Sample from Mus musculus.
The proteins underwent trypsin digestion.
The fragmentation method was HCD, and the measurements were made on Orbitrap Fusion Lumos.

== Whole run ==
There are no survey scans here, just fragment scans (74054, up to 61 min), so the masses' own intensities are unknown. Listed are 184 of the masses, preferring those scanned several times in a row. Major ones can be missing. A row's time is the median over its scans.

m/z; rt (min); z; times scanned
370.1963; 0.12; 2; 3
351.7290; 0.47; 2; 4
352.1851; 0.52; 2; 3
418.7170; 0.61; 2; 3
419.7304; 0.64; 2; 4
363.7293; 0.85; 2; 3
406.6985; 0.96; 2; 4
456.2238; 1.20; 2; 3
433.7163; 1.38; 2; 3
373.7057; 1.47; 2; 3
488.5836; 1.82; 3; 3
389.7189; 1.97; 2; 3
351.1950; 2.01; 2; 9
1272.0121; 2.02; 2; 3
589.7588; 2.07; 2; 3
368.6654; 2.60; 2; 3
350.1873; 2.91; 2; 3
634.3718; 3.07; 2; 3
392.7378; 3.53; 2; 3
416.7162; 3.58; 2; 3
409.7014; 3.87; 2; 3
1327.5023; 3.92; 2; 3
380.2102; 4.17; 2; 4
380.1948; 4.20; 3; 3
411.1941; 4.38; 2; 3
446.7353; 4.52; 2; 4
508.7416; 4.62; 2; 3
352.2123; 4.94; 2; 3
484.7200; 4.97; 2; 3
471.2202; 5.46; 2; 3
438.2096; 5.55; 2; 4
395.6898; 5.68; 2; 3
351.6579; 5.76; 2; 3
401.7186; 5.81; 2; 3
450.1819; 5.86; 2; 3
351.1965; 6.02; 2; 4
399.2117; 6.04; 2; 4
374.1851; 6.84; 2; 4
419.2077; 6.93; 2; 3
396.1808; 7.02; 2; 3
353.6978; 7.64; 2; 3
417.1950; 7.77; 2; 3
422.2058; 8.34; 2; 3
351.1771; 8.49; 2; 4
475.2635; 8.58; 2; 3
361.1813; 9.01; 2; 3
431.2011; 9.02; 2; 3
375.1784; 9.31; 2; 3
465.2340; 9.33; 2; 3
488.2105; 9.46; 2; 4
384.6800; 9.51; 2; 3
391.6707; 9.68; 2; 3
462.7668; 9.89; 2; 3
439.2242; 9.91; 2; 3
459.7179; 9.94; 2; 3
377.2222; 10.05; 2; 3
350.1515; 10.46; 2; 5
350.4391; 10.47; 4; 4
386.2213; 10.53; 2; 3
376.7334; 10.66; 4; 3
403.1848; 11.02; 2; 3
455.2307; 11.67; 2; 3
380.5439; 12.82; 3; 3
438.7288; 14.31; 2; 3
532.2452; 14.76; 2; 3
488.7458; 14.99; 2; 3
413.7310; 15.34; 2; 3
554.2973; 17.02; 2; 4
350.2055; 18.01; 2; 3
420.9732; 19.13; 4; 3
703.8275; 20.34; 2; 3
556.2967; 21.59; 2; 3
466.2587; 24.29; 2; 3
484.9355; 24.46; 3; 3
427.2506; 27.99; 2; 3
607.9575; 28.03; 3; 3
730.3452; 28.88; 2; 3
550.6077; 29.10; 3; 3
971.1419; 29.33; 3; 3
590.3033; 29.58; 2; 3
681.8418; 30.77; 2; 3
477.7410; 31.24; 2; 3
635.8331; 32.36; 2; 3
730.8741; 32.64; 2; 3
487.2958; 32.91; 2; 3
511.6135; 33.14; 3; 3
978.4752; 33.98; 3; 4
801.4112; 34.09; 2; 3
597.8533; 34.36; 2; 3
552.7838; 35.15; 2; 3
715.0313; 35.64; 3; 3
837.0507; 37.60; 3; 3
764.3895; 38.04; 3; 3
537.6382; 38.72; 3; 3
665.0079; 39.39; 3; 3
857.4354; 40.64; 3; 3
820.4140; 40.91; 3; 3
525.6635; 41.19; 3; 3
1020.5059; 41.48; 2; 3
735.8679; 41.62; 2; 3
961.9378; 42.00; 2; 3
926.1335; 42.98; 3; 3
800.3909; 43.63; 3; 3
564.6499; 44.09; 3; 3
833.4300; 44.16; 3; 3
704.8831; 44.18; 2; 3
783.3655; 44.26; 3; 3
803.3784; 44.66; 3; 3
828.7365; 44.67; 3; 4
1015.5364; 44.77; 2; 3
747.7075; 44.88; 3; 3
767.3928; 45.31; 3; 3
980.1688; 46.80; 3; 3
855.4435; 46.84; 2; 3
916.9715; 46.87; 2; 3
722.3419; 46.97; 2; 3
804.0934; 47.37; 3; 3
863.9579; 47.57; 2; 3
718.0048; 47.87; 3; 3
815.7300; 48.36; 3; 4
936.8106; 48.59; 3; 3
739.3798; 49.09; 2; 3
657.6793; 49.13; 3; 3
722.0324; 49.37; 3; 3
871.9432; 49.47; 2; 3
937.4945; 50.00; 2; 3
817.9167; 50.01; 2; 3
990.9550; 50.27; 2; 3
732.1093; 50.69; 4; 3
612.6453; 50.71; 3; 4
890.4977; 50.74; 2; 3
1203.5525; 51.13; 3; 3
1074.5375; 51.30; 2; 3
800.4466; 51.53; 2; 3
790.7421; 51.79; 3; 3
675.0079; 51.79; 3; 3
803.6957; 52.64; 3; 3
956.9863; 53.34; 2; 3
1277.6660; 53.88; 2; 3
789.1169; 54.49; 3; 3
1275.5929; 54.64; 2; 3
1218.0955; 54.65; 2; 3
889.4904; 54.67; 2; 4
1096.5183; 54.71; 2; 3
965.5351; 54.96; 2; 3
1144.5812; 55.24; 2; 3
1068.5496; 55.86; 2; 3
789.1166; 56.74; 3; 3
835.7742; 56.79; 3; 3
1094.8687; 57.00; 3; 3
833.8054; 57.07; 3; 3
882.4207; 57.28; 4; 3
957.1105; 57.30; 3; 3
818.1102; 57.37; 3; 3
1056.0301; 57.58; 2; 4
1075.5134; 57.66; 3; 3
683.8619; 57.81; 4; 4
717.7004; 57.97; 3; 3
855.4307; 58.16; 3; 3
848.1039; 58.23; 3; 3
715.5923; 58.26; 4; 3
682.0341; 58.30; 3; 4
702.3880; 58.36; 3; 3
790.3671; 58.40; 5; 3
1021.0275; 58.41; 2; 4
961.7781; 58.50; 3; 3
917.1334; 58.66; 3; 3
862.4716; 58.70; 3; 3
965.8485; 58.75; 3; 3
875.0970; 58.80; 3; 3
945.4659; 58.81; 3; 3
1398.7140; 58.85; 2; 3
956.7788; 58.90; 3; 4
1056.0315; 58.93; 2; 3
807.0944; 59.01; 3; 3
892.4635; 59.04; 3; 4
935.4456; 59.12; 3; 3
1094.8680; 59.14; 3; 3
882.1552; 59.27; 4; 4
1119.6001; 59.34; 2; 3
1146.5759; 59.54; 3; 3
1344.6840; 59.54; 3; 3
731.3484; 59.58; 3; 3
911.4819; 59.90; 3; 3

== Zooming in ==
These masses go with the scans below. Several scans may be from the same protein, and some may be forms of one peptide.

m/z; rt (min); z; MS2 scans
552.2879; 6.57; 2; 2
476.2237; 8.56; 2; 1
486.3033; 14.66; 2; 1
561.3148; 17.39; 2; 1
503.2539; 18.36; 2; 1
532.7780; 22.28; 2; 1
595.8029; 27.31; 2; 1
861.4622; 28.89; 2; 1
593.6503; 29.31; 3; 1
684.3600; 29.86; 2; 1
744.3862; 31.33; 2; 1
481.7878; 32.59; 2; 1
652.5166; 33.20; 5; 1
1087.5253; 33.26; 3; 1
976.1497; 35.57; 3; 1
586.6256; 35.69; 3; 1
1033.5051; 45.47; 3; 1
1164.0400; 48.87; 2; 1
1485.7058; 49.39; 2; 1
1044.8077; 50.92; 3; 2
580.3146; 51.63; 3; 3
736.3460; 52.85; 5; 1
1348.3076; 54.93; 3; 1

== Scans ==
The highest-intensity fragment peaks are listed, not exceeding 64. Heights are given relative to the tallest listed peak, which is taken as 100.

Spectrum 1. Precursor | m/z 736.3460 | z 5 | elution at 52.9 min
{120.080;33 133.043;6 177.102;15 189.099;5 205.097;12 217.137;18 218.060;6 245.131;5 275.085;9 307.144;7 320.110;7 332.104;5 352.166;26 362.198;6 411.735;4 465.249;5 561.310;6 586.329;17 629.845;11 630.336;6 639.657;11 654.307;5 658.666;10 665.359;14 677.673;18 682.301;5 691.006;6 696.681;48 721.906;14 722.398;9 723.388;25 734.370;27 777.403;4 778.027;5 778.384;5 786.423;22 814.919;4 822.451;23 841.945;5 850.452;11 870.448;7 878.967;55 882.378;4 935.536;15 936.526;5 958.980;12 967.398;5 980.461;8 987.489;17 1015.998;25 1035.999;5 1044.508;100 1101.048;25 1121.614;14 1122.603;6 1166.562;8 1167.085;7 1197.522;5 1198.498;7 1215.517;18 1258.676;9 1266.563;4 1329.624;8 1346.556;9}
Top candidate: GFFLGC[Carbamidomethyl]GFNSAGMMLGGGC[Carbamidomethyl]GQELAHWIVHGRPEK (prob. 99%)
Protein: Sarcosine dehydrogenase, mitochondrial (Sardh, Q99LB7)
Explained peaks: 1044.51 y19++ | 878.97 y15++ | 696.68 y19+++ | 120.08 F immonium | 734.37 y20+++ | 352.17 b3 | 1101.05 y20++ | 723.39 y6 | 1016.00 y18++ | 822.45 y7 | 786.42 y13++ | 217.14 ML-CO internal | 1215.52 b12 | 677.67 y18+++ | 586.33 y5 | 987.49 y17++ | 177.10 a2 | 935.54 y8 | 1121.61 y9 | 665.36 y11++ | 721.91 y12++ | 205.10 b2 | 958.98 y16++ | 629.85 y10++ | 850.45 y14++ | 639.66 y16+++ | 658.67 y17+++ | 1346.56 b13 | 1258.68 y10 | 980.46 y27+++ | 1166.56 y21++ | 320.11 GMM internal | 1198.50 b12-NH3 | 870.45 y15-NH3++ | 133.04 C(cam) immonium | 362.20 y6++ | 218.06 GC[Carbamidomethyl] internal | 561.31 y9++ | 841.95 y14-NH3++ | 654.31 a6 | 245.13 ML internal | 1197.52 b12-H2O | 1036.00 y19-NH3++ | 332.10 GGGC[Carbamidomethyl] internal | 682.30 b6 | 465.25 b4 | 411.74 y7++

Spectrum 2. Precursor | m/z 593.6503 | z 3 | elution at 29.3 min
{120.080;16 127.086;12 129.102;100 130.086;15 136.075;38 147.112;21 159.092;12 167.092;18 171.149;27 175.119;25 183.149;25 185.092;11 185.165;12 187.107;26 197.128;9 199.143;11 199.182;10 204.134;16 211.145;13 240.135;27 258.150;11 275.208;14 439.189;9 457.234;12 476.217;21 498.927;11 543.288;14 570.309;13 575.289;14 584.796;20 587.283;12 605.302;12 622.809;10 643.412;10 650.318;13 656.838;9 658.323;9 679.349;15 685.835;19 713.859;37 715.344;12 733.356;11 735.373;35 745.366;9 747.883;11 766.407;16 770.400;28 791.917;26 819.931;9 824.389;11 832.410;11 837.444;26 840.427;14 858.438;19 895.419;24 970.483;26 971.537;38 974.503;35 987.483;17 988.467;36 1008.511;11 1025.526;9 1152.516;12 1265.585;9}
Top candidate: VPLVAMH[Carbamidomethyl]HAYVVTER (prob. 75%)
Protein: Sarcosine dehydrogenase, mitochondrial (Sardh, Q99LB7), if the peptide is right
Explained peaks: 136.08 Y immonium | 974.50 y8 | 735.37 y12++ | 791.92 y13++ | 837.44 y7 | 175.12 y1 | 584.80 y9++ | 685.84 y11++ | 766.41 y6 | 650.32 y10++ | 197.13 b2

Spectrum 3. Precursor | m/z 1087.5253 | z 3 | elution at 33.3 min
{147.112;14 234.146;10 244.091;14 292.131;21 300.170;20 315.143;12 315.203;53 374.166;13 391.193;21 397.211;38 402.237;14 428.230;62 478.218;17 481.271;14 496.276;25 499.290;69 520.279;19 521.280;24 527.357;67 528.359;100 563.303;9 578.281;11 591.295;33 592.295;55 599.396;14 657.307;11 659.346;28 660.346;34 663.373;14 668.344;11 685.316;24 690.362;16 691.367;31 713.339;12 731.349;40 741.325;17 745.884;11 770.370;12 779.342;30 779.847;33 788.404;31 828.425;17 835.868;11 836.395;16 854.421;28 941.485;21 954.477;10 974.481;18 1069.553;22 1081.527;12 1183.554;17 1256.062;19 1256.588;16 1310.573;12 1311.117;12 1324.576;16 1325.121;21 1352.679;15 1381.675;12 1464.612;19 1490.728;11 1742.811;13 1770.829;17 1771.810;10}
Top candidate: RPFTNDHSLDEGMGLVHSN[Deamidated]TATEHIPSPAK as its M+1 isotope (prob. 60%) / RPFTNDHSLDEGMGLVHSNTATEHIPSPAK as its M+2 isotope (prob. 30%)
The 1 Da shift has two readings: isotope or deamidation.
Protein: Hydroxymethylglutaryl-CoA synthase, cytoplasmic (Hmgcs1, Q8JZK9)
Explained peaks under the best match: 499.29 y5 | 315.20 y3 | 731.35 b6 | 779.85 b14++ M+1 | 779.34 b14++ | 685.32 b12++ | 1256.06 b23++ | 974.48 y19++ | 1183.55 b10 | 478.22 b8++ | 1324.58 b24++ | 1256.59 y24-NH3++ | 481.27 y5-H2O | 147.11 y1 | 402.24 y4 | 1081.53 parent-NH3+++ | 713.34 b6-H2O | 668.34 y13-H2O++ | 1490.73 y14 | 835.87 b15++

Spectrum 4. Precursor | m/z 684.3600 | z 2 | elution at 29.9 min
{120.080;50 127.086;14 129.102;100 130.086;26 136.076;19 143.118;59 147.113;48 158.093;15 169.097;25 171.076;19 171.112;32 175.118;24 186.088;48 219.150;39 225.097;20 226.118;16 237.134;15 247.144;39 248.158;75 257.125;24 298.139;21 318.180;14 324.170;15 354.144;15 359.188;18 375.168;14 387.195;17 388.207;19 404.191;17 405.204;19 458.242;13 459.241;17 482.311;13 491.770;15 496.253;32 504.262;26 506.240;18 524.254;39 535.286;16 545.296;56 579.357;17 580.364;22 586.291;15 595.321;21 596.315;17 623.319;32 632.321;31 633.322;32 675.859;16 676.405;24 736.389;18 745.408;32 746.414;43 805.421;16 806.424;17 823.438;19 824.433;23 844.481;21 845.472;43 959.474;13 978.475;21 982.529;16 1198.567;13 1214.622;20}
Top candidate: GIESHVLSPAETK (prob. 99%)
Protein: Sarcosine dehydrogenase, mitochondrial (Sardh, Q99LB7)
Explained peaks: 129.10 y1-H2O | 248.16 y2 | 143.12 a2 | 545.30 y5 | 147.11 y1 | 524.25 b5 | 623.32 b6 | 496.25 a5 | 745.41 y7 | 171.11 b2 | 632.32 y6 | 130.09 y1-NH3 | 844.48 y8 | 298.14 PAE internal | 595.32 a6 | 823.44 b8 | 506.24 b5-H2O | 736.39 b7 | 359.19 y3-H2O | 805.42 b8-H2O | 675.86 parent-NH3++

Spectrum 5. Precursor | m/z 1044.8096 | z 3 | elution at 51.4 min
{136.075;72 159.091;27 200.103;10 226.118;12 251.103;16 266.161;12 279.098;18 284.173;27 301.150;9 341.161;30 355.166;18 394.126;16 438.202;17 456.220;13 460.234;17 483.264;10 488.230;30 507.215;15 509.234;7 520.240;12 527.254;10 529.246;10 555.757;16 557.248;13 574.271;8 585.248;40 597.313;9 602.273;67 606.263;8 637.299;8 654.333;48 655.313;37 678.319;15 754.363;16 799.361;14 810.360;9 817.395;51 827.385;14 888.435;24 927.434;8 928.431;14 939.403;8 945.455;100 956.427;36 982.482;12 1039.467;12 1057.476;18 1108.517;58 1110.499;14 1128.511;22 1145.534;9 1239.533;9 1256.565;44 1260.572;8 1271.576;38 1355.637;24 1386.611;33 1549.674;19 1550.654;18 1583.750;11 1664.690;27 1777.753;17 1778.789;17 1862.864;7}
Top candidate: PGWFNPQETAQVLDYDYYGAYGNQAHK (prob. 99%)
Protein: Sarcosine dehydrogenase, mitochondrial (Sardh, Q99LB7)
Explained peaks: 945.46 y9 | 136.08 Y immonium | 602.27 b5 | 1108.52 y10 | 817.40 y7 | 654.33 y6 | 1256.57 b11 | 585.25 b5-NH3 | 1271.58 y11 | 956.43 b8 | 1386.61 y12 | 341.16 b3 | 488.23 b4 | 284.17 y2 | 1664.69 y14 | 159.09 W immonium | 1355.64 b12 | 888.44 y8 | 1128.51 b10 | 1549.67 y13 | 279.10 DY internal | 1057.48 b9 | 460.23 a4 | 251.10 DY-CO internal | 394.13 DYD internal | 827.39 b7 | 928.43 y9-NH3 | 1110.50 b10-H2O | 226.12 PQ internal | 266.16 y2-H2O | 1039.47 b9-H2O | 1583.75 b14 | 200.10 AQ internal | 483.26 y4 | 1239.53 b11-NH3 | 597.31 y5 | 810.36 b7-NH3 | 301.15 TAQ internal | 939.40 b8-NH3

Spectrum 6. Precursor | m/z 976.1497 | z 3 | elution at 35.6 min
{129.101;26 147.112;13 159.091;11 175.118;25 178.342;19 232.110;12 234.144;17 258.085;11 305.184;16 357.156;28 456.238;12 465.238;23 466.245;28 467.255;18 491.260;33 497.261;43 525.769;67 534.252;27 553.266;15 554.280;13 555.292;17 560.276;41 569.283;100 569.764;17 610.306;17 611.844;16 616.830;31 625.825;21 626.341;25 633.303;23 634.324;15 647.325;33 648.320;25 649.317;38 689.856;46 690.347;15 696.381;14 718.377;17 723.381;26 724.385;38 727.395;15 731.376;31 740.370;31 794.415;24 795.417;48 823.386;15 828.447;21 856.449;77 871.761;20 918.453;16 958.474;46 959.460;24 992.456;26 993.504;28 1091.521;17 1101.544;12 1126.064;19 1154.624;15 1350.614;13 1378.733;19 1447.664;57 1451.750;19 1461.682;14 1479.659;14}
Top candidate: RVAAVETEHGSIQTPC[Carbamidomethyl]VVNC[Carbamidomethyl]AGVWASK (prob. 99%)
Protein: Sarcosine dehydrogenase, mitochondrial (Sardh, Q99LB7)
Explained peaks: 569.28 b11++ | 856.45 b8 | 525.77 b10++ | 1447.66 y13 | 689.86 b13++ | 958.47 y18-H2O++ | 497.26 b9++ | 560.28 b11-H2O++ | 491.26 y4 | 740.37 b14++ | 616.83 b12-H2O++ | 731.38 b14-H2O++ | 993.50 b9 | 357.16 PC[Carbamidomethyl]V internal | 992.46 y9 | 129.10 y1-H2O | 959.46 b18-NH3++ | 625.83 b12++ | 718.38 y7 | 1091.52 y10 | 234.14 y2 | 918.45 b17++ | 305.18 y3 | 727.40 b7 | 1350.61 y12 | 147.11 y1 | 159.09 W immonium

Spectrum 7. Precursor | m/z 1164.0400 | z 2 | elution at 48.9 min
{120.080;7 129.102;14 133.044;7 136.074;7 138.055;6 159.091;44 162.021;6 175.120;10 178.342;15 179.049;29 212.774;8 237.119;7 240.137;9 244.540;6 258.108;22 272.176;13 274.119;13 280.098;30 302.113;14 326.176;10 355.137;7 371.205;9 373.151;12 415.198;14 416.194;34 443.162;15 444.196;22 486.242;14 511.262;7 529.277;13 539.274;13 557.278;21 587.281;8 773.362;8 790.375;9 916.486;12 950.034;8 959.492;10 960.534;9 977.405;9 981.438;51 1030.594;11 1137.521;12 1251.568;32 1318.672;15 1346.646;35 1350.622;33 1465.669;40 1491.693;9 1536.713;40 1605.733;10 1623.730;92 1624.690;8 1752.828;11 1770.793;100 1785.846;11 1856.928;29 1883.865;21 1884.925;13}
Top candidate: AADWLFSADVNRPPGSTVYTC[Carbamidomethyl] (prob. 99%)
Protein: Sarcosine dehydrogenase, mitochondrial (Sardh, Q99LB7)
Explained peaks: 1770.79 y16 | 1623.73 y15 | 981.44 y9 | 159.09 W immonium | 1536.71 y14 | 1465.67 y13 | 1346.65 b12 | 416.19 a4 | 1350.62 y12 | 1251.57 y11 | 280.10 y2 | 1856.93 a18 | 179.05 y1 | 444.20 b4 | 258.11 b3 | 557.28 b5 | 1883.87 y17 | 443.16 y3 | 302.11 DW internal | 415.20 DWL internal | 274.12 DW-CO internal | 1884.93 b18 | 529.28 a5 | 1137.52 y10 | 373.15 ADW internal | 1785.85 b17 | 1752.83 y16-H2O | 1605.73 y15-H2O | 790.38 b15-H2O++ | 773.36 b7-H2O | 120.08 F immonium | 136.07 Y immonium | 133.04 C(cam) immonium

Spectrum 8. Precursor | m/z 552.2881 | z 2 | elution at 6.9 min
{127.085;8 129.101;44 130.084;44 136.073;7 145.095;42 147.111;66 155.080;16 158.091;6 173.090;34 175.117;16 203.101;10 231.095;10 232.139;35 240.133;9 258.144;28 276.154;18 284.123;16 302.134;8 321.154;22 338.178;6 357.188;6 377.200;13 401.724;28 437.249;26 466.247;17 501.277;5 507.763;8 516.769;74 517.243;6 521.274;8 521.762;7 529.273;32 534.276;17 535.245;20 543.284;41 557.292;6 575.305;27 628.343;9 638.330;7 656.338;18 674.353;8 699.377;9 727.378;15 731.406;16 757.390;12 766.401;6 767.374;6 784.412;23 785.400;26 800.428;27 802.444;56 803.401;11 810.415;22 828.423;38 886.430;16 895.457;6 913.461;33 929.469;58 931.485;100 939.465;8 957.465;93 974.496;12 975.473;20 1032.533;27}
Top candidate: ATEARPTTEK (prob. 99%)
Protein: Sarcosine dehydrogenase, mitochondrial (Sardh, Q99LB7)
Explained peaks: 931.49 y8 | 957.47 b9 | 516.77 y9++ | 147.11 y1 | 929.47 a9 | 802.44 y7 | 129.10 y1-H2O | 130.08 y1-NH3 | 145.10 a2 | 543.28 parent-H2O++ | 828.42 b8 | 173.09 b2 | 529.27 b5 | 258.14 y2-H2O | 401.72 y7++ | 575.31 y5 | 1032.53 y9 | 800.43 a8 | 810.42 b8-H2O | 276.15 y2 | 466.25 y8++ | 731.41 y6 | 155.08 b2-H2O | 284.12 b3-H2O | 727.38 b7 | 377.20 y3 | 203.10 TT internal | 699.38 a7 | 939.47 b9-H2O | 507.76 y9-H2O++ | 302.13 b3 | 557.29 y5-H2O | 357.19 EAR internal | 501.28 a5

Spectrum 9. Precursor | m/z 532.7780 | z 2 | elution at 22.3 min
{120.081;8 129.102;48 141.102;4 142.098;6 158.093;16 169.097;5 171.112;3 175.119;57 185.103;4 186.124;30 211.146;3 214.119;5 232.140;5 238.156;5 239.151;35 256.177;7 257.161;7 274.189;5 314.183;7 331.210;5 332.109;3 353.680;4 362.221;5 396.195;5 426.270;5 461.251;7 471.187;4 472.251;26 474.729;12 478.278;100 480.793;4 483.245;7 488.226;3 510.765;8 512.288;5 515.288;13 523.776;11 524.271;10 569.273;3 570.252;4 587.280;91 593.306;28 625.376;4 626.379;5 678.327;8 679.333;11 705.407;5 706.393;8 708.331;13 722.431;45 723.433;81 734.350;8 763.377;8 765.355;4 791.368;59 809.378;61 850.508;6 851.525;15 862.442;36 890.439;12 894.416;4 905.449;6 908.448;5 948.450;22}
Top candidate: VRTDDFGVR (prob. 99%)
Protein: Sarcosine dehydrogenase, mitochondrial (Sardh, Q99LB7)
Explained peaks: 478.28 y4 | 587.28 b5 | 809.38 y7 | 791.37 b7 | 175.12 y1 | 862.44 a8 | 239.15 b2-NH3 | 593.31 y5 | 472.25 b4 | 948.45 y8-NH3 | 158.09 y1-NH3 | 708.33 y6 | 890.44 b8 | 474.73 y8-NH3++ | 523.78 parent-H2O++ | 524.27 parent-NH3++ | 763.38 a7 | 120.08 F immonium | 734.35 b6 | 461.25 y4-NH3 | 314.18 y3-NH3 | 256.18 b2 | 257.16 y2-NH3 | 483.25 y8++ | 331.21 y3 | 274.19 y2 | 570.25 b5-NH3 | 569.27 b5-H2O | 332.11 TDD internal

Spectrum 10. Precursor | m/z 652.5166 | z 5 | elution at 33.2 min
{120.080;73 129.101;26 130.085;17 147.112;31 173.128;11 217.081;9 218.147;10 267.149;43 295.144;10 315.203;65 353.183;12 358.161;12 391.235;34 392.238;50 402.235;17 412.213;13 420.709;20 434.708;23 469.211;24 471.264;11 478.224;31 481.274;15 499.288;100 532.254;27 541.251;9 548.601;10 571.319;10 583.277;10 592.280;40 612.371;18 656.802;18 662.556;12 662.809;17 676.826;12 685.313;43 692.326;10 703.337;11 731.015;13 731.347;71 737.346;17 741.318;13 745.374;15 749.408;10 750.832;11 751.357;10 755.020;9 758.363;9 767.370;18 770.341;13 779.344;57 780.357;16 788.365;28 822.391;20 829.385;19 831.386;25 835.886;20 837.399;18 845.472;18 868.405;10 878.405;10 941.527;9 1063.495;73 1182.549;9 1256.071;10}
Top candidate: RPFTNDHSLDEGMGLVHSNTATEHIPSPAK (prob. 99%)
Protein: Hydroxymethylglutaryl-CoA synthase, cytoplasmic (Hmgcs1, Q8JZK9)
Explained peaks: 499.29 y5 | 120.08 F immonium | 731.35 b6 | 315.20 y3 | 779.34 b14++ | 685.31 b12++ | 592.28 b10++ | 147.11 y1 | 478.22 b8++ | 129.10 y1-H2O | 434.71 b7++ | 835.89 b15++ | 612.37 y6 | 656.80 b11++ | 130.09 y1-NH3 | 402.24 y4 | 481.27 y5-H2O | 745.37 y14++ | 770.34 b14-H2O++ | 731.02 y21+++ | 358.16 LDE internal | 353.18 PSPA internal | 750.83 b13++ | 868.41 b7 | 583.28 b10-H2O++ | 218.15 y2 | 1182.55 b22-NH3++
Probably co-isolated: FFQEEVIPHHTEWEK, charge 3, m/z 652.65; its peaks: 295.14 b2 | 692.33 y5 | 780.36 b6 | 829.39 y6 | 1063.50 y8

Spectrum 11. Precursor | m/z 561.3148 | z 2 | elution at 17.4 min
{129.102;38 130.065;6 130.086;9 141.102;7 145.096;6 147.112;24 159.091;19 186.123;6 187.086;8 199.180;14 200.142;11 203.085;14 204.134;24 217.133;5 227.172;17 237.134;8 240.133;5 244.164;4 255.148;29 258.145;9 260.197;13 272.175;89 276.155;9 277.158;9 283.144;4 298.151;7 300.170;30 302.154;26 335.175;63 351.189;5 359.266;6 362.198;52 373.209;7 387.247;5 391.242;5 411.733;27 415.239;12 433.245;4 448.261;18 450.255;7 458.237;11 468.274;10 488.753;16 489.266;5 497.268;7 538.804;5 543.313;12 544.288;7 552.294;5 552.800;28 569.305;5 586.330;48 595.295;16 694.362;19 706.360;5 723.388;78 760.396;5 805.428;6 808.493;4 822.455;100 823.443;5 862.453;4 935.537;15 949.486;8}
Against scan 1, this peptide measures about 2556.08 Da lighter. The peaks in common include scan 1's y5, y6, y6++, y7, y7++ and y8.
Top candidate: WIVHGRPEK (prob. 99%)
Protein: Sarcosine dehydrogenase, mitochondrial (Sardh, Q99LB7)
Explained peaks: 822.46 y7 | 272.18 a2 | 723.39 y6 | 362.20 y6++ | 586.33 y5 | 129.10 y1-H2O | 300.17 b2 | 552.80 parent-NH3++ | 411.73 y7++ | 147.11 y1 | 159.09 W immonium | 935.54 y8 | 468.27 y8++ | 130.09 y1-NH3 | 276.16 y2 | 258.15 y2-H2O | 237.13 VH internal | 373.21 y3 | 450.26 VHGR internal | 805.43 y7-NH3 | 706.36 y6-NH3 | 569.31 y5-NH3 | 351.19 HGR internal

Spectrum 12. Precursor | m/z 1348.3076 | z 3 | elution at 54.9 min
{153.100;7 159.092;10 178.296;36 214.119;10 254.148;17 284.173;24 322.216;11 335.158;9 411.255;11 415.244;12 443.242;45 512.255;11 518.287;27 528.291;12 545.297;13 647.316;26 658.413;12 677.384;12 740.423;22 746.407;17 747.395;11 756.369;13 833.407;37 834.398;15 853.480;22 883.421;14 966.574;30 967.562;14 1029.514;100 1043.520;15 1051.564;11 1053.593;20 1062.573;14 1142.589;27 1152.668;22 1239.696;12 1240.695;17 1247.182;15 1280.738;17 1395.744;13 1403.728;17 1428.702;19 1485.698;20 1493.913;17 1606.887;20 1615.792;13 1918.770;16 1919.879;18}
Top candidate: KGAWPSILLSVQN[Deamidated]VIDC[Carbamidomethyl]GNAGSC[Carbamidomethyl]EGGNDLPVWEYAHK (prob. 65%) / KGAWPSILLSVQNVIDC[Carbamidomethyl]GN[Deamidated]AGSC[Carbamidomethyl]EGGNDLPVWEYAHK (prob. 15%)
Protein: Cathepsin Z (Ctsz, Q9WUU7)
Explained peaks under the best match: 1029.51 y8 | 443.24 b4 | 833.41 y6 | 966.57 b9 | 1142.59 y9 | 647.32 y5 | 284.17 y2 | 1152.67 b11 | 853.48 b8 | 740.42 b7 | 1053.59 b10 | 1485.70 y13 | 1428.70 y12 | 1280.74 b12 | 1395.74 b13 | 415.24 a4 | 159.09 W immonium

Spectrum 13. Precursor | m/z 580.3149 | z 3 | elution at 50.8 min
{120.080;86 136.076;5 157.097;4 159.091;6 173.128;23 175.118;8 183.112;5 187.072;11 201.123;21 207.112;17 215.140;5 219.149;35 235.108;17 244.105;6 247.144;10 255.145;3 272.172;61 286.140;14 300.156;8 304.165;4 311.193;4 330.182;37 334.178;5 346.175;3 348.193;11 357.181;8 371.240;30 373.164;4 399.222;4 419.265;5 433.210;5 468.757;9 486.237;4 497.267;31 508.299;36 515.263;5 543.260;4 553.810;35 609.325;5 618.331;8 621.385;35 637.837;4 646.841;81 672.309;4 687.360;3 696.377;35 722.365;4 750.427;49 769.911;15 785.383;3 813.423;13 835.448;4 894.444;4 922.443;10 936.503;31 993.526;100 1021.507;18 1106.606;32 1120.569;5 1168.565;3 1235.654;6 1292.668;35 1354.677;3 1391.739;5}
Top candidate: LSFVGELGWELHVPR (prob. 99%)
Protein: Sarcosine dehydrogenase, mitochondrial (Sardh, Q99LB7)
Explained peaks: 993.53 y8 | 120.08 F immonium | 646.84 y11++ | 272.17 y2 | 750.43 y6 | 330.18 b3-H2O | 508.30 y4 | 1292.67 y11 | 696.38 y12++ | 219.15 FV-CO internal | 553.81 y9++ | 621.39 y5 | 1106.61 y9 | 497.27 y8++ | 936.50 y7 | 371.24 y3 | 173.13 a2 | 201.12 b2 | 235.11 SF internal | 207.11 SF-CO internal | 769.91 y13++ | 286.14 VGE internal | 813.42 y14++ | 348.19 b3 | 187.07 GE internal | 247.14 FV internal | 468.76 y7++ | 175.12 y1 | 300.16 GEL internal | 618.33 y10++ | 159.09 W immonium | 1235.65 y10 | 183.11 b2-H2O | 1391.74 y12 | 609.33 y10-H2O++ | 433.21 FVGE internal | 334.18 SFV internal | 637.84 y11-H2O++ | 486.24 ELGW internal | 304.17 FVG internal | 157.10 VG internal | 311.19 y5++ | 399.22 VGEL internal | 255.15 y2-NH3

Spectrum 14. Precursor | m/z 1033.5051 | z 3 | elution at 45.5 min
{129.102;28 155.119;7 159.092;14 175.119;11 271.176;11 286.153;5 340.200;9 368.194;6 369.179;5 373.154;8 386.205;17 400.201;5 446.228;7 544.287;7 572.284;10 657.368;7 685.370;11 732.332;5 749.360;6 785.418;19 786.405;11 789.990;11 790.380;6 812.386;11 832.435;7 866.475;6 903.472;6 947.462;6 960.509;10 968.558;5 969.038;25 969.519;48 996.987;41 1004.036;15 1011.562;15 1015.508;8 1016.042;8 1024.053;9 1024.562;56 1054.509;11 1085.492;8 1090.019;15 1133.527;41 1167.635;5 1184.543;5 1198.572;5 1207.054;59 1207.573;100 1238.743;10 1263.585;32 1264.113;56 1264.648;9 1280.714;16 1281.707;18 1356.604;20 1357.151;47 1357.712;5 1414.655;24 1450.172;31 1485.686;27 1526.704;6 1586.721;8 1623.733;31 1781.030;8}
Top candidate: KAADWLFSADVNRPPGSTVYTC[Carbamidomethyl]MLNQR as its M+1 isotope (prob. 99%)
Protein: Sarcosine dehydrogenase, mitochondrial (Sardh, Q99LB7)
Explained peaks: 1207.05 y21++ | 1133.53 y20++ | 996.99 y17++ | 1623.73 y14 | 386.21 b4 | 1090.02 y19++ | 159.09 W immonium | 812.39 y14++ | 786.41 b14++ | 271.18 b3 | 685.37 b6 | 175.12 y1 | 1054.51 y18++ | 572.28 b5 | 1085.49 y8 | 544.29 a5 | 657.37 a6 | 832.44 b7 | 947.46 y16++ | 1526.70 y13 | 368.19 b4-H2O | 286.15 y2-NH3 | 369.18 b4-NH3 | 1198.57 y21-NH3++ | 1184.54 y9 | 400.20 y3-NH3

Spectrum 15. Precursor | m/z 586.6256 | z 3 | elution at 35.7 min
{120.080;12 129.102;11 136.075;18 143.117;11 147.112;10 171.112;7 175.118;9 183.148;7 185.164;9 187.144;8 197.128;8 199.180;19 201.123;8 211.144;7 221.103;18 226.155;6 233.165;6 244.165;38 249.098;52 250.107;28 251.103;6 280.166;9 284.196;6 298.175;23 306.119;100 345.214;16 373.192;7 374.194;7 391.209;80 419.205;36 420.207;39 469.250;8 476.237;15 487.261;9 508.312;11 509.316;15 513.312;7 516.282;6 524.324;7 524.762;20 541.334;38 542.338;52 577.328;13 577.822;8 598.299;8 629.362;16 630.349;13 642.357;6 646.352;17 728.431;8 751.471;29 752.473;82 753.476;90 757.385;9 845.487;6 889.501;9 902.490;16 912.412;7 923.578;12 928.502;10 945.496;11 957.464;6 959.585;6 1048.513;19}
Top candidate: NYSVVFPH[Carbamidomethyl]DEPLAGR (prob. 40%)
Protein: Sarcosine dehydrogenase, mitochondrial (Sardh, Q99LB7), if the peptide is right
Explained peaks: 524.76 y9++ | 1048.51 y9 | 136.08 Y immonium | 476.24 y8++ | 120.08 F immonium | 757.39 y7 | 175.12 y1 | 598.30 y10++ | 513.31 y5 | 642.36 y6

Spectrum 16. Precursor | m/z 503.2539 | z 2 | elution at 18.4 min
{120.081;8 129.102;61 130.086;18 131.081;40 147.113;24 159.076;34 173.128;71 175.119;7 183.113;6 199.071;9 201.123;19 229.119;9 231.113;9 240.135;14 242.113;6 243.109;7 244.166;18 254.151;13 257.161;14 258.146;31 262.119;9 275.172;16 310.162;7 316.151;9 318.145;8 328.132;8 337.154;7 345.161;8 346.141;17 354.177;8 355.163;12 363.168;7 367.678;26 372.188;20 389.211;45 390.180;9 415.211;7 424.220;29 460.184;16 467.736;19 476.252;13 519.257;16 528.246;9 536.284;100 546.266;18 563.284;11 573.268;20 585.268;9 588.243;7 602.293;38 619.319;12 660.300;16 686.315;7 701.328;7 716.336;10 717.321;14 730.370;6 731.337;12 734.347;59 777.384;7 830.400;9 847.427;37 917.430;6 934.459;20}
Top candidate: ASS[Dehydrated]ELFNQK (prob. 50%) / ASSE[Dehydrated]LFNQK (prob. 35%)
Positional isomers that this scan does not fully resolve.
Protein: Hydroxymethylglutaryl-CoA synthase, cytoplasmic (Hmgcs1, Q8JZK9)
Explained peaks under the best match: 536.28 y4 | 129.10 y1-H2O | 389.21 y3 | 131.08 a2 | 847.43 y7 | 159.08 b2 | 258.15 y2-NH3 | 424.22 y7++ | 147.11 y1 | 372.19 y3-NH3 | 934.46 y8 | 467.74 y8++ | 130.09 y1-NH3 | 275.17 y2 | 519.26 y4-NH3 | 257.16 y2-H2O | 731.34 b7 | 199.07 S[Dehydrated]E internal | 830.40 y7-NH3 | 262.12 FN internal | 390.18 FNQ internal | 120.08 F immonium | 243.11 NQ internal | 415.21 y7-H2O++ | 917.43 y8-NH3

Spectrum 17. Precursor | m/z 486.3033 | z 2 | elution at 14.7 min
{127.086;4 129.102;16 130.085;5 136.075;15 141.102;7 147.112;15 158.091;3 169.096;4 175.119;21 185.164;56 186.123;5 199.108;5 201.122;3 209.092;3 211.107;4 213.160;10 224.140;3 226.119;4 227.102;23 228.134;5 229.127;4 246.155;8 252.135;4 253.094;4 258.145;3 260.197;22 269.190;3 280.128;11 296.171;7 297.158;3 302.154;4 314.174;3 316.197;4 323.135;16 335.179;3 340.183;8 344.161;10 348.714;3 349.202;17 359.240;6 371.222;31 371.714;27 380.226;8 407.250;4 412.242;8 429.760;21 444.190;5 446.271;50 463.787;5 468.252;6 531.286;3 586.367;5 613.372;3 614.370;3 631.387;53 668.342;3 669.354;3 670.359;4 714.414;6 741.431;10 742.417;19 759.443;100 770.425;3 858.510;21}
Top candidate: LVQK[Carbamidomethyl]SLAR (prob. 90%)
Protein: Hydroxymethylglutaryl-CoA synthase, cytoplasmic (Hmgcs1, Q8JZK9)
Explained peaks: 759.44 y6 | 185.16 a2 | 631.39 y5 | 446.27 y4 | 371.22 y6-H2O++ | 371.71 y6-NH3++ | 175.12 y1 | 858.51 y7 | 429.76 y7++ | 742.42 y6-NH3 | 213.16 b2 | 741.43 y6-H2O | 380.23 y6++ | 246.16 y2 | 359.24 y3 | 228.13 VQ internal | 316.20 y5++ | 229.13 y2-NH3 | 201.12 SL internal | 158.09 y1-NH3

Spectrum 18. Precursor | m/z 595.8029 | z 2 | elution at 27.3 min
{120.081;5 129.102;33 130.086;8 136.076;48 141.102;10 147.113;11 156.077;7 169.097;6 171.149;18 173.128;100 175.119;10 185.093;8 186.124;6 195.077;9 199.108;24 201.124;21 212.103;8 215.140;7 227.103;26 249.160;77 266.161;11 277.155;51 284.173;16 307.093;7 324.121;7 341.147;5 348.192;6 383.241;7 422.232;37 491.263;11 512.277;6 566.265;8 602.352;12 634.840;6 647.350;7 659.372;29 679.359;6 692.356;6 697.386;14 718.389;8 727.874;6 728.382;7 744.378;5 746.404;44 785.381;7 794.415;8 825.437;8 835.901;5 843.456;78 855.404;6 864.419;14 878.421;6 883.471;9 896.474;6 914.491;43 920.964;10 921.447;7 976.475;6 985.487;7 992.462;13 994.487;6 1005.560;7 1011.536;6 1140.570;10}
Against scan 6, the neutral mass is about 1735.84 Da lighter. Shared peaks include scan 6's y1, y4, y7 and y9.
Top candidate: VVNC[Carbamidomethyl]AGVWASK (prob. 90%)
Protein: Sarcosine dehydrogenase, mitochondrial (Sardh, Q99LB7)
Explained peaks: 129.10 y1-H2O | 171.15 a2 | 992.46 y9 | 491.26 y4 | 147.11 y1 | 718.39 y7 | 130.09 y1-NH3 | 647.35 y6 | 878.42 y8

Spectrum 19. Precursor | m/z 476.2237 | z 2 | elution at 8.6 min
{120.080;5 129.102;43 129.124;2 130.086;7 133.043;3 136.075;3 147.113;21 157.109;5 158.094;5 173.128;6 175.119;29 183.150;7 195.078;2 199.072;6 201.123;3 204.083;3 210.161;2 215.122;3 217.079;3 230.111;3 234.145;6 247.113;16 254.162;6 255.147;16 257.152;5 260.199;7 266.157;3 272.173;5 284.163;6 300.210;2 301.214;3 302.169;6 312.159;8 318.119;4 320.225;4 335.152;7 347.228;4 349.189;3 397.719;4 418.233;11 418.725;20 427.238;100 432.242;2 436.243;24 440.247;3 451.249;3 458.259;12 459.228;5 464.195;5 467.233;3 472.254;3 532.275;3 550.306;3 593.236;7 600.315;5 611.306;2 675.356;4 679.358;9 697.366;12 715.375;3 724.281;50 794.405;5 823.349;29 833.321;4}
Top candidate: KVMEEC[Carbamidomethyl]R (prob. 99%)
Protein: Vesicle-associated membrane protein-associated protein B (Vapb, Q9QY76)
Explained peaks: 724.28 y5 | 175.12 y1 | 823.35 y6 | 593.24 y4 | 335.15 y2 | 464.20 y3 | 158.09 y1-NH3 | 157.11 y1-H2O | 133.04 C(cam) immonium | 210.16 b2-H2O

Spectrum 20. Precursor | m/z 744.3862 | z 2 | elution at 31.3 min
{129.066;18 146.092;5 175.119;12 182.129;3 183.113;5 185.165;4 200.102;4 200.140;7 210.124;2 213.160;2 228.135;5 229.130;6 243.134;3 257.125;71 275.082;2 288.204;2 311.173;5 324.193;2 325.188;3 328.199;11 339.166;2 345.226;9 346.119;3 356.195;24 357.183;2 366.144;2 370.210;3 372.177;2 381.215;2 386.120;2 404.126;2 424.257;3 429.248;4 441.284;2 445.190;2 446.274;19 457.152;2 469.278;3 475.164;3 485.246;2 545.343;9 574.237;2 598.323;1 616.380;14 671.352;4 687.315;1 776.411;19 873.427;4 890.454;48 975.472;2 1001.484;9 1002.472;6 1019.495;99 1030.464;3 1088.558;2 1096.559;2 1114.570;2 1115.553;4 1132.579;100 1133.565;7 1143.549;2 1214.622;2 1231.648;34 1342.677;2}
Top candidate: GAQVIENC[Carbamidomethyl]AVTGIR (prob. 99%)
Protein: Sarcosine dehydrogenase, mitochondrial (Sardh, Q99LB7)
Explained peaks: 1132.58 y10 | 1019.50 y9 | 257.13 b3 | 890.45 y8 | 1231.65 y11 | 356.20 b4 | 446.27 y4 | 776.41 y7 | 129.07 b2 | 616.38 y6 | 175.12 y1 | 328.20 y3-NH3 | 545.34 y5 | 1001.48 y9-H2O | 345.23 y3 | 200.14 QV-CO internal | 229.13 a3 | 1002.47 y9-NH3 | 228.14 QV internal | 429.25 y4-NH3 | 873.43 y8-NH3 | 671.35 y12-H2O++ | 200.10 AQ internal | 1115.55 y10-NH3 | 185.17 VI-CO internal | 346.12 NC[Carbamidomethyl]A internal | 469.28 b5 | 243.13 IE internal | 475.16 ENC[Carbamidomethyl]A internal | 275.08 NC[Carbamidomethyl] internal | 1114.57 y10-H2O | 441.28 a5 | 339.17 b4-NH3 | 213.16 VI internal | 288.20 y2 | 1143.55 b11 | 1342.68 y12-NH3 | 445.19 NC[Carbamidomethyl]AV internal | 404.13 ENC[Carbamidomethyl] internal | 1214.62 y11-NH3 | 598.32 b6

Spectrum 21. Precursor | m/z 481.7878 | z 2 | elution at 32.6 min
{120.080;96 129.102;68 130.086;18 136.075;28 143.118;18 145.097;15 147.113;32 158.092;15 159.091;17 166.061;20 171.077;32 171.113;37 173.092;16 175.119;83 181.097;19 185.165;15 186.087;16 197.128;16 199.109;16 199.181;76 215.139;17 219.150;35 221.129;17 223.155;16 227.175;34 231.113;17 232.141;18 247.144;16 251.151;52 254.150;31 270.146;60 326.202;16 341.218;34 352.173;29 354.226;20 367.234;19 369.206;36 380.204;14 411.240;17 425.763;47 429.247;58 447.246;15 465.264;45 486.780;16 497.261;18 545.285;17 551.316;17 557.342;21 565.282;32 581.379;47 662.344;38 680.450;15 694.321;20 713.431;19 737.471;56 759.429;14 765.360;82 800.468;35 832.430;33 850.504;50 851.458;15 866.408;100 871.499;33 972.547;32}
Top candidate: IQVIFTGGK (prob. 50%)
Protein: Asc-type amino acid transporter 1 (Slc7a10, P63115), if the peptide is right
Explained peaks: 120.08 F immonium | 129.10 y1-H2O | 341.22 b3 | 147.11 y1 | 130.09 y1-NH3 | 173.09 y4-NH3++ | 759.43 b7

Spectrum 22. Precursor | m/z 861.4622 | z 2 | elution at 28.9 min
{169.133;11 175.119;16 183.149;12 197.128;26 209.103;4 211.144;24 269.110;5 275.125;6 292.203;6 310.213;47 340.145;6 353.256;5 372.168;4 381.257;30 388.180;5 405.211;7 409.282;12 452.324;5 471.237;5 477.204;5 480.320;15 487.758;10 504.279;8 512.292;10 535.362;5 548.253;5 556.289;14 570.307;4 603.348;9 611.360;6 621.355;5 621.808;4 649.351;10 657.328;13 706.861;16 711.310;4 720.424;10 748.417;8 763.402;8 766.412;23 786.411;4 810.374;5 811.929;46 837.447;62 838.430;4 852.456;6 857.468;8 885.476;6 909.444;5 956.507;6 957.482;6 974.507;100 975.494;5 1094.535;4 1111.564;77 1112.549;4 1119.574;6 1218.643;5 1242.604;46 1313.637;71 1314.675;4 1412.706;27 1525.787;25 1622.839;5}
Top candidate: VPLVAMHHAYVVTER (prob. 99%)
Protein: Sarcosine dehydrogenase, mitochondrial (Sardh, Q99LB7)
Explained peaks: 974.51 y8 | 1111.56 y9 | 1313.64 y11 | 837.45 y7 | 310.21 b3 | 811.93 y14++ | 1242.60 y10 | 1412.71 y12 | 197.13 b2 | 1525.79 y13 | 211.14 PL internal | 766.41 y6 | 706.86 y12++ | 175.12 y1 | 480.32 b5 | 556.29 y9++ | 657.33 y11++ | 409.28 b4 | 183.15 PL-CO internal | 169.13 a2 | 512.29 PLVAM internal | 487.76 y8++ | 649.35 PLVAMH internal | 720.42 a7 | 603.35 y5 | 748.42 b7 | 504.28 y4 | 763.40 y13++ | 405.21 y3 | 292.20 b3-H2O | 956.51 b9 | 275.13 HH internal | 611.36 b6 | 1119.57 b10 | 852.46 parent-H2O++ | 957.48 y8-NH3 | 340.15 AMH internal | 885.48 b8 | 1218.64 b11 | 471.24 HAYV internal | 452.32 a5 | 1622.84 y14 | 388.18 y3-NH3 | 477.20 AMHH internal | 621.81 y10++ | 1094.54 y9-NH3 | 372.17 HAY internal | 209.10 HA internal

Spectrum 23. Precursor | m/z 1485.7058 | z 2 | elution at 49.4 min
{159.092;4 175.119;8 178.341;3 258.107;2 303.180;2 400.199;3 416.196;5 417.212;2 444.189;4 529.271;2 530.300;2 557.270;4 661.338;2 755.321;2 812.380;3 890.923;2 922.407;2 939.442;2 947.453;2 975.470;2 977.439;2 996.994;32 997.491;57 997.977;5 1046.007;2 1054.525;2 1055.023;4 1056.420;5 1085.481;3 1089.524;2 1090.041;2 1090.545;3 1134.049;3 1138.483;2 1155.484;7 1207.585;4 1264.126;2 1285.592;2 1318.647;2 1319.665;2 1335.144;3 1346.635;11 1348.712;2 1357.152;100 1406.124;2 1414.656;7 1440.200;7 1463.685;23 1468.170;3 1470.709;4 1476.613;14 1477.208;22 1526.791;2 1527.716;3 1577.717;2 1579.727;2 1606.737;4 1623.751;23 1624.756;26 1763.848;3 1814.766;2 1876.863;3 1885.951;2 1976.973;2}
Top candidate: AADWLFSADVNRPPGSTVYTC[Carbamidomethyl]MLNQR as its M+1 isotope (prob. 99%)
Protein: Sarcosine dehydrogenase, mitochondrial (Sardh, Q99LB7)
Explained peaks: 997.49 y17++ M+1 | 996.99 y17++ | 1624.76 y14 M+1 | 1623.75 y14 | 1346.64 b12 | 175.12 y1 | 1606.74 y14-NH3 | 444.19 b4 | 159.09 W immonium | 557.27 b5 | 1085.48 y8 | 400.20 y3-NH3 | 1090.55 y19++ M+1 | 1876.86 y16-NH3 | 812.38 y14++ | 417.21 y3 | 1046.01 y18-NH3++ | 530.30 y4 | 922.41 y7 | 529.27 a5 | 661.34 y5 | 258.11 b3 | 1318.65 a12 | 303.18 y2 | 1090.04 y19++ | 977.44 b9 | 1285.59 y10 | 947.45 y16++

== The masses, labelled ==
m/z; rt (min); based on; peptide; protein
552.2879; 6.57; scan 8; ATEARPTTEK; Sardh
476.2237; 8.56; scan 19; KVMEEC[Carbamidomethyl]R; Vapb
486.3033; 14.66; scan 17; LVQK[Carbamidomethyl]SLAR; Hmgcs1
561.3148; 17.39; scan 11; WIVHGRPEK; Sardh
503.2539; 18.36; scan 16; ASS[Dehydrated]ELFNQK (site uncertain); Hmgcs1
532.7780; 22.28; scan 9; VRTDDFGVR; Sardh
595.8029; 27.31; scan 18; VVNC[Carbamidomethyl]AGVWASK; Sardh
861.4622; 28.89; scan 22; VPLVAMHHAYVVTER; Sardh
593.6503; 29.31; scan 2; VPLVAMH[Carbamidomethyl]HAYVVTER (uncertain); Sardh, if the peptide is right
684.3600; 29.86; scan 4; GIESHVLSPAETK; Sardh
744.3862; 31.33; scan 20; GAQVIENC[Carbamidomethyl]AVTGIR; Sardh
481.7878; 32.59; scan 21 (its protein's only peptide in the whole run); IQVIFTGGK (uncertain); Slc7a10, if the peptide is right (rests on one peptide)
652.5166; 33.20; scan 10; RPFTNDHSLDEGMGLVHSNTATEHIPSPAK; Hmgcs1
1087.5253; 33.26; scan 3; RPFTNDHSLDEGMGLVHSN[Deamidated]TATEHIPSPAK as its M+1 isotope (uncertain); Hmgcs1
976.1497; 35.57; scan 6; RVAAVETEHGSIQTPC[Carbamidomethyl]VVNC[Carbamidomethyl]AGVWASK; Sardh
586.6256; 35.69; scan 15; NYSVVFPH[Carbamidomethyl]DEPLAGR (only a guess); Sardh, if the peptide is right
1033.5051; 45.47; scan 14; KAADWLFSADVNRPPGSTVYTC[Carbamidomethyl]MLNQR as its M+1 isotope; Sardh
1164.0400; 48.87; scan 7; AADWLFSADVNRPPGSTVYTC[Carbamidomethyl]; Sardh
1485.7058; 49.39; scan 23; AADWLFSADVNRPPGSTVYTC[Carbamidomethyl]MLNQR as its M+1 isotope; Sardh
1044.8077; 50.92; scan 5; PGWFNPQETAQVLDYDYYGAYGNQAHK; Sardh
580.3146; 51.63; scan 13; LSFVGELGWELHVPR; Sardh
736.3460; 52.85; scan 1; GFFLGC[Carbamidomethyl]GFNSAGMMLGGGC[Carbamidomethyl]GQELAHWIVHGRPEK; Sardh
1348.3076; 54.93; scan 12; KGAWPSILLSVQN[Deamidated]VIDC[Carbamidomethyl]GNAGSC[Carbamidomethyl]EGGNDLPVWEYAHK (uncertain); Ctsz

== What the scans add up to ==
- Scans 1, 4, 5, 6, 7, 8, 9, 11, 13, 14, 18, 20, 22 and 23: 14 peptides of Sarcosine dehydrogenase, mitochondrial (Sardh, Q99LB7). These scans cover residues 29-38, 177-189, 229-278, 287-301, 403-436, 509-535, 589-615 and 728-742 of its 919 residues. Scans 2 and 15 may belong here too.
- Scans 3, 10, 16 and 17: 3 peptides of Hydroxymethylglutaryl-CoA synthase, cytoplasmic (Hmgcs1, Q8JZK9). These scans cover residues 270-277, 322-330 and 469-498 of its 520 residues.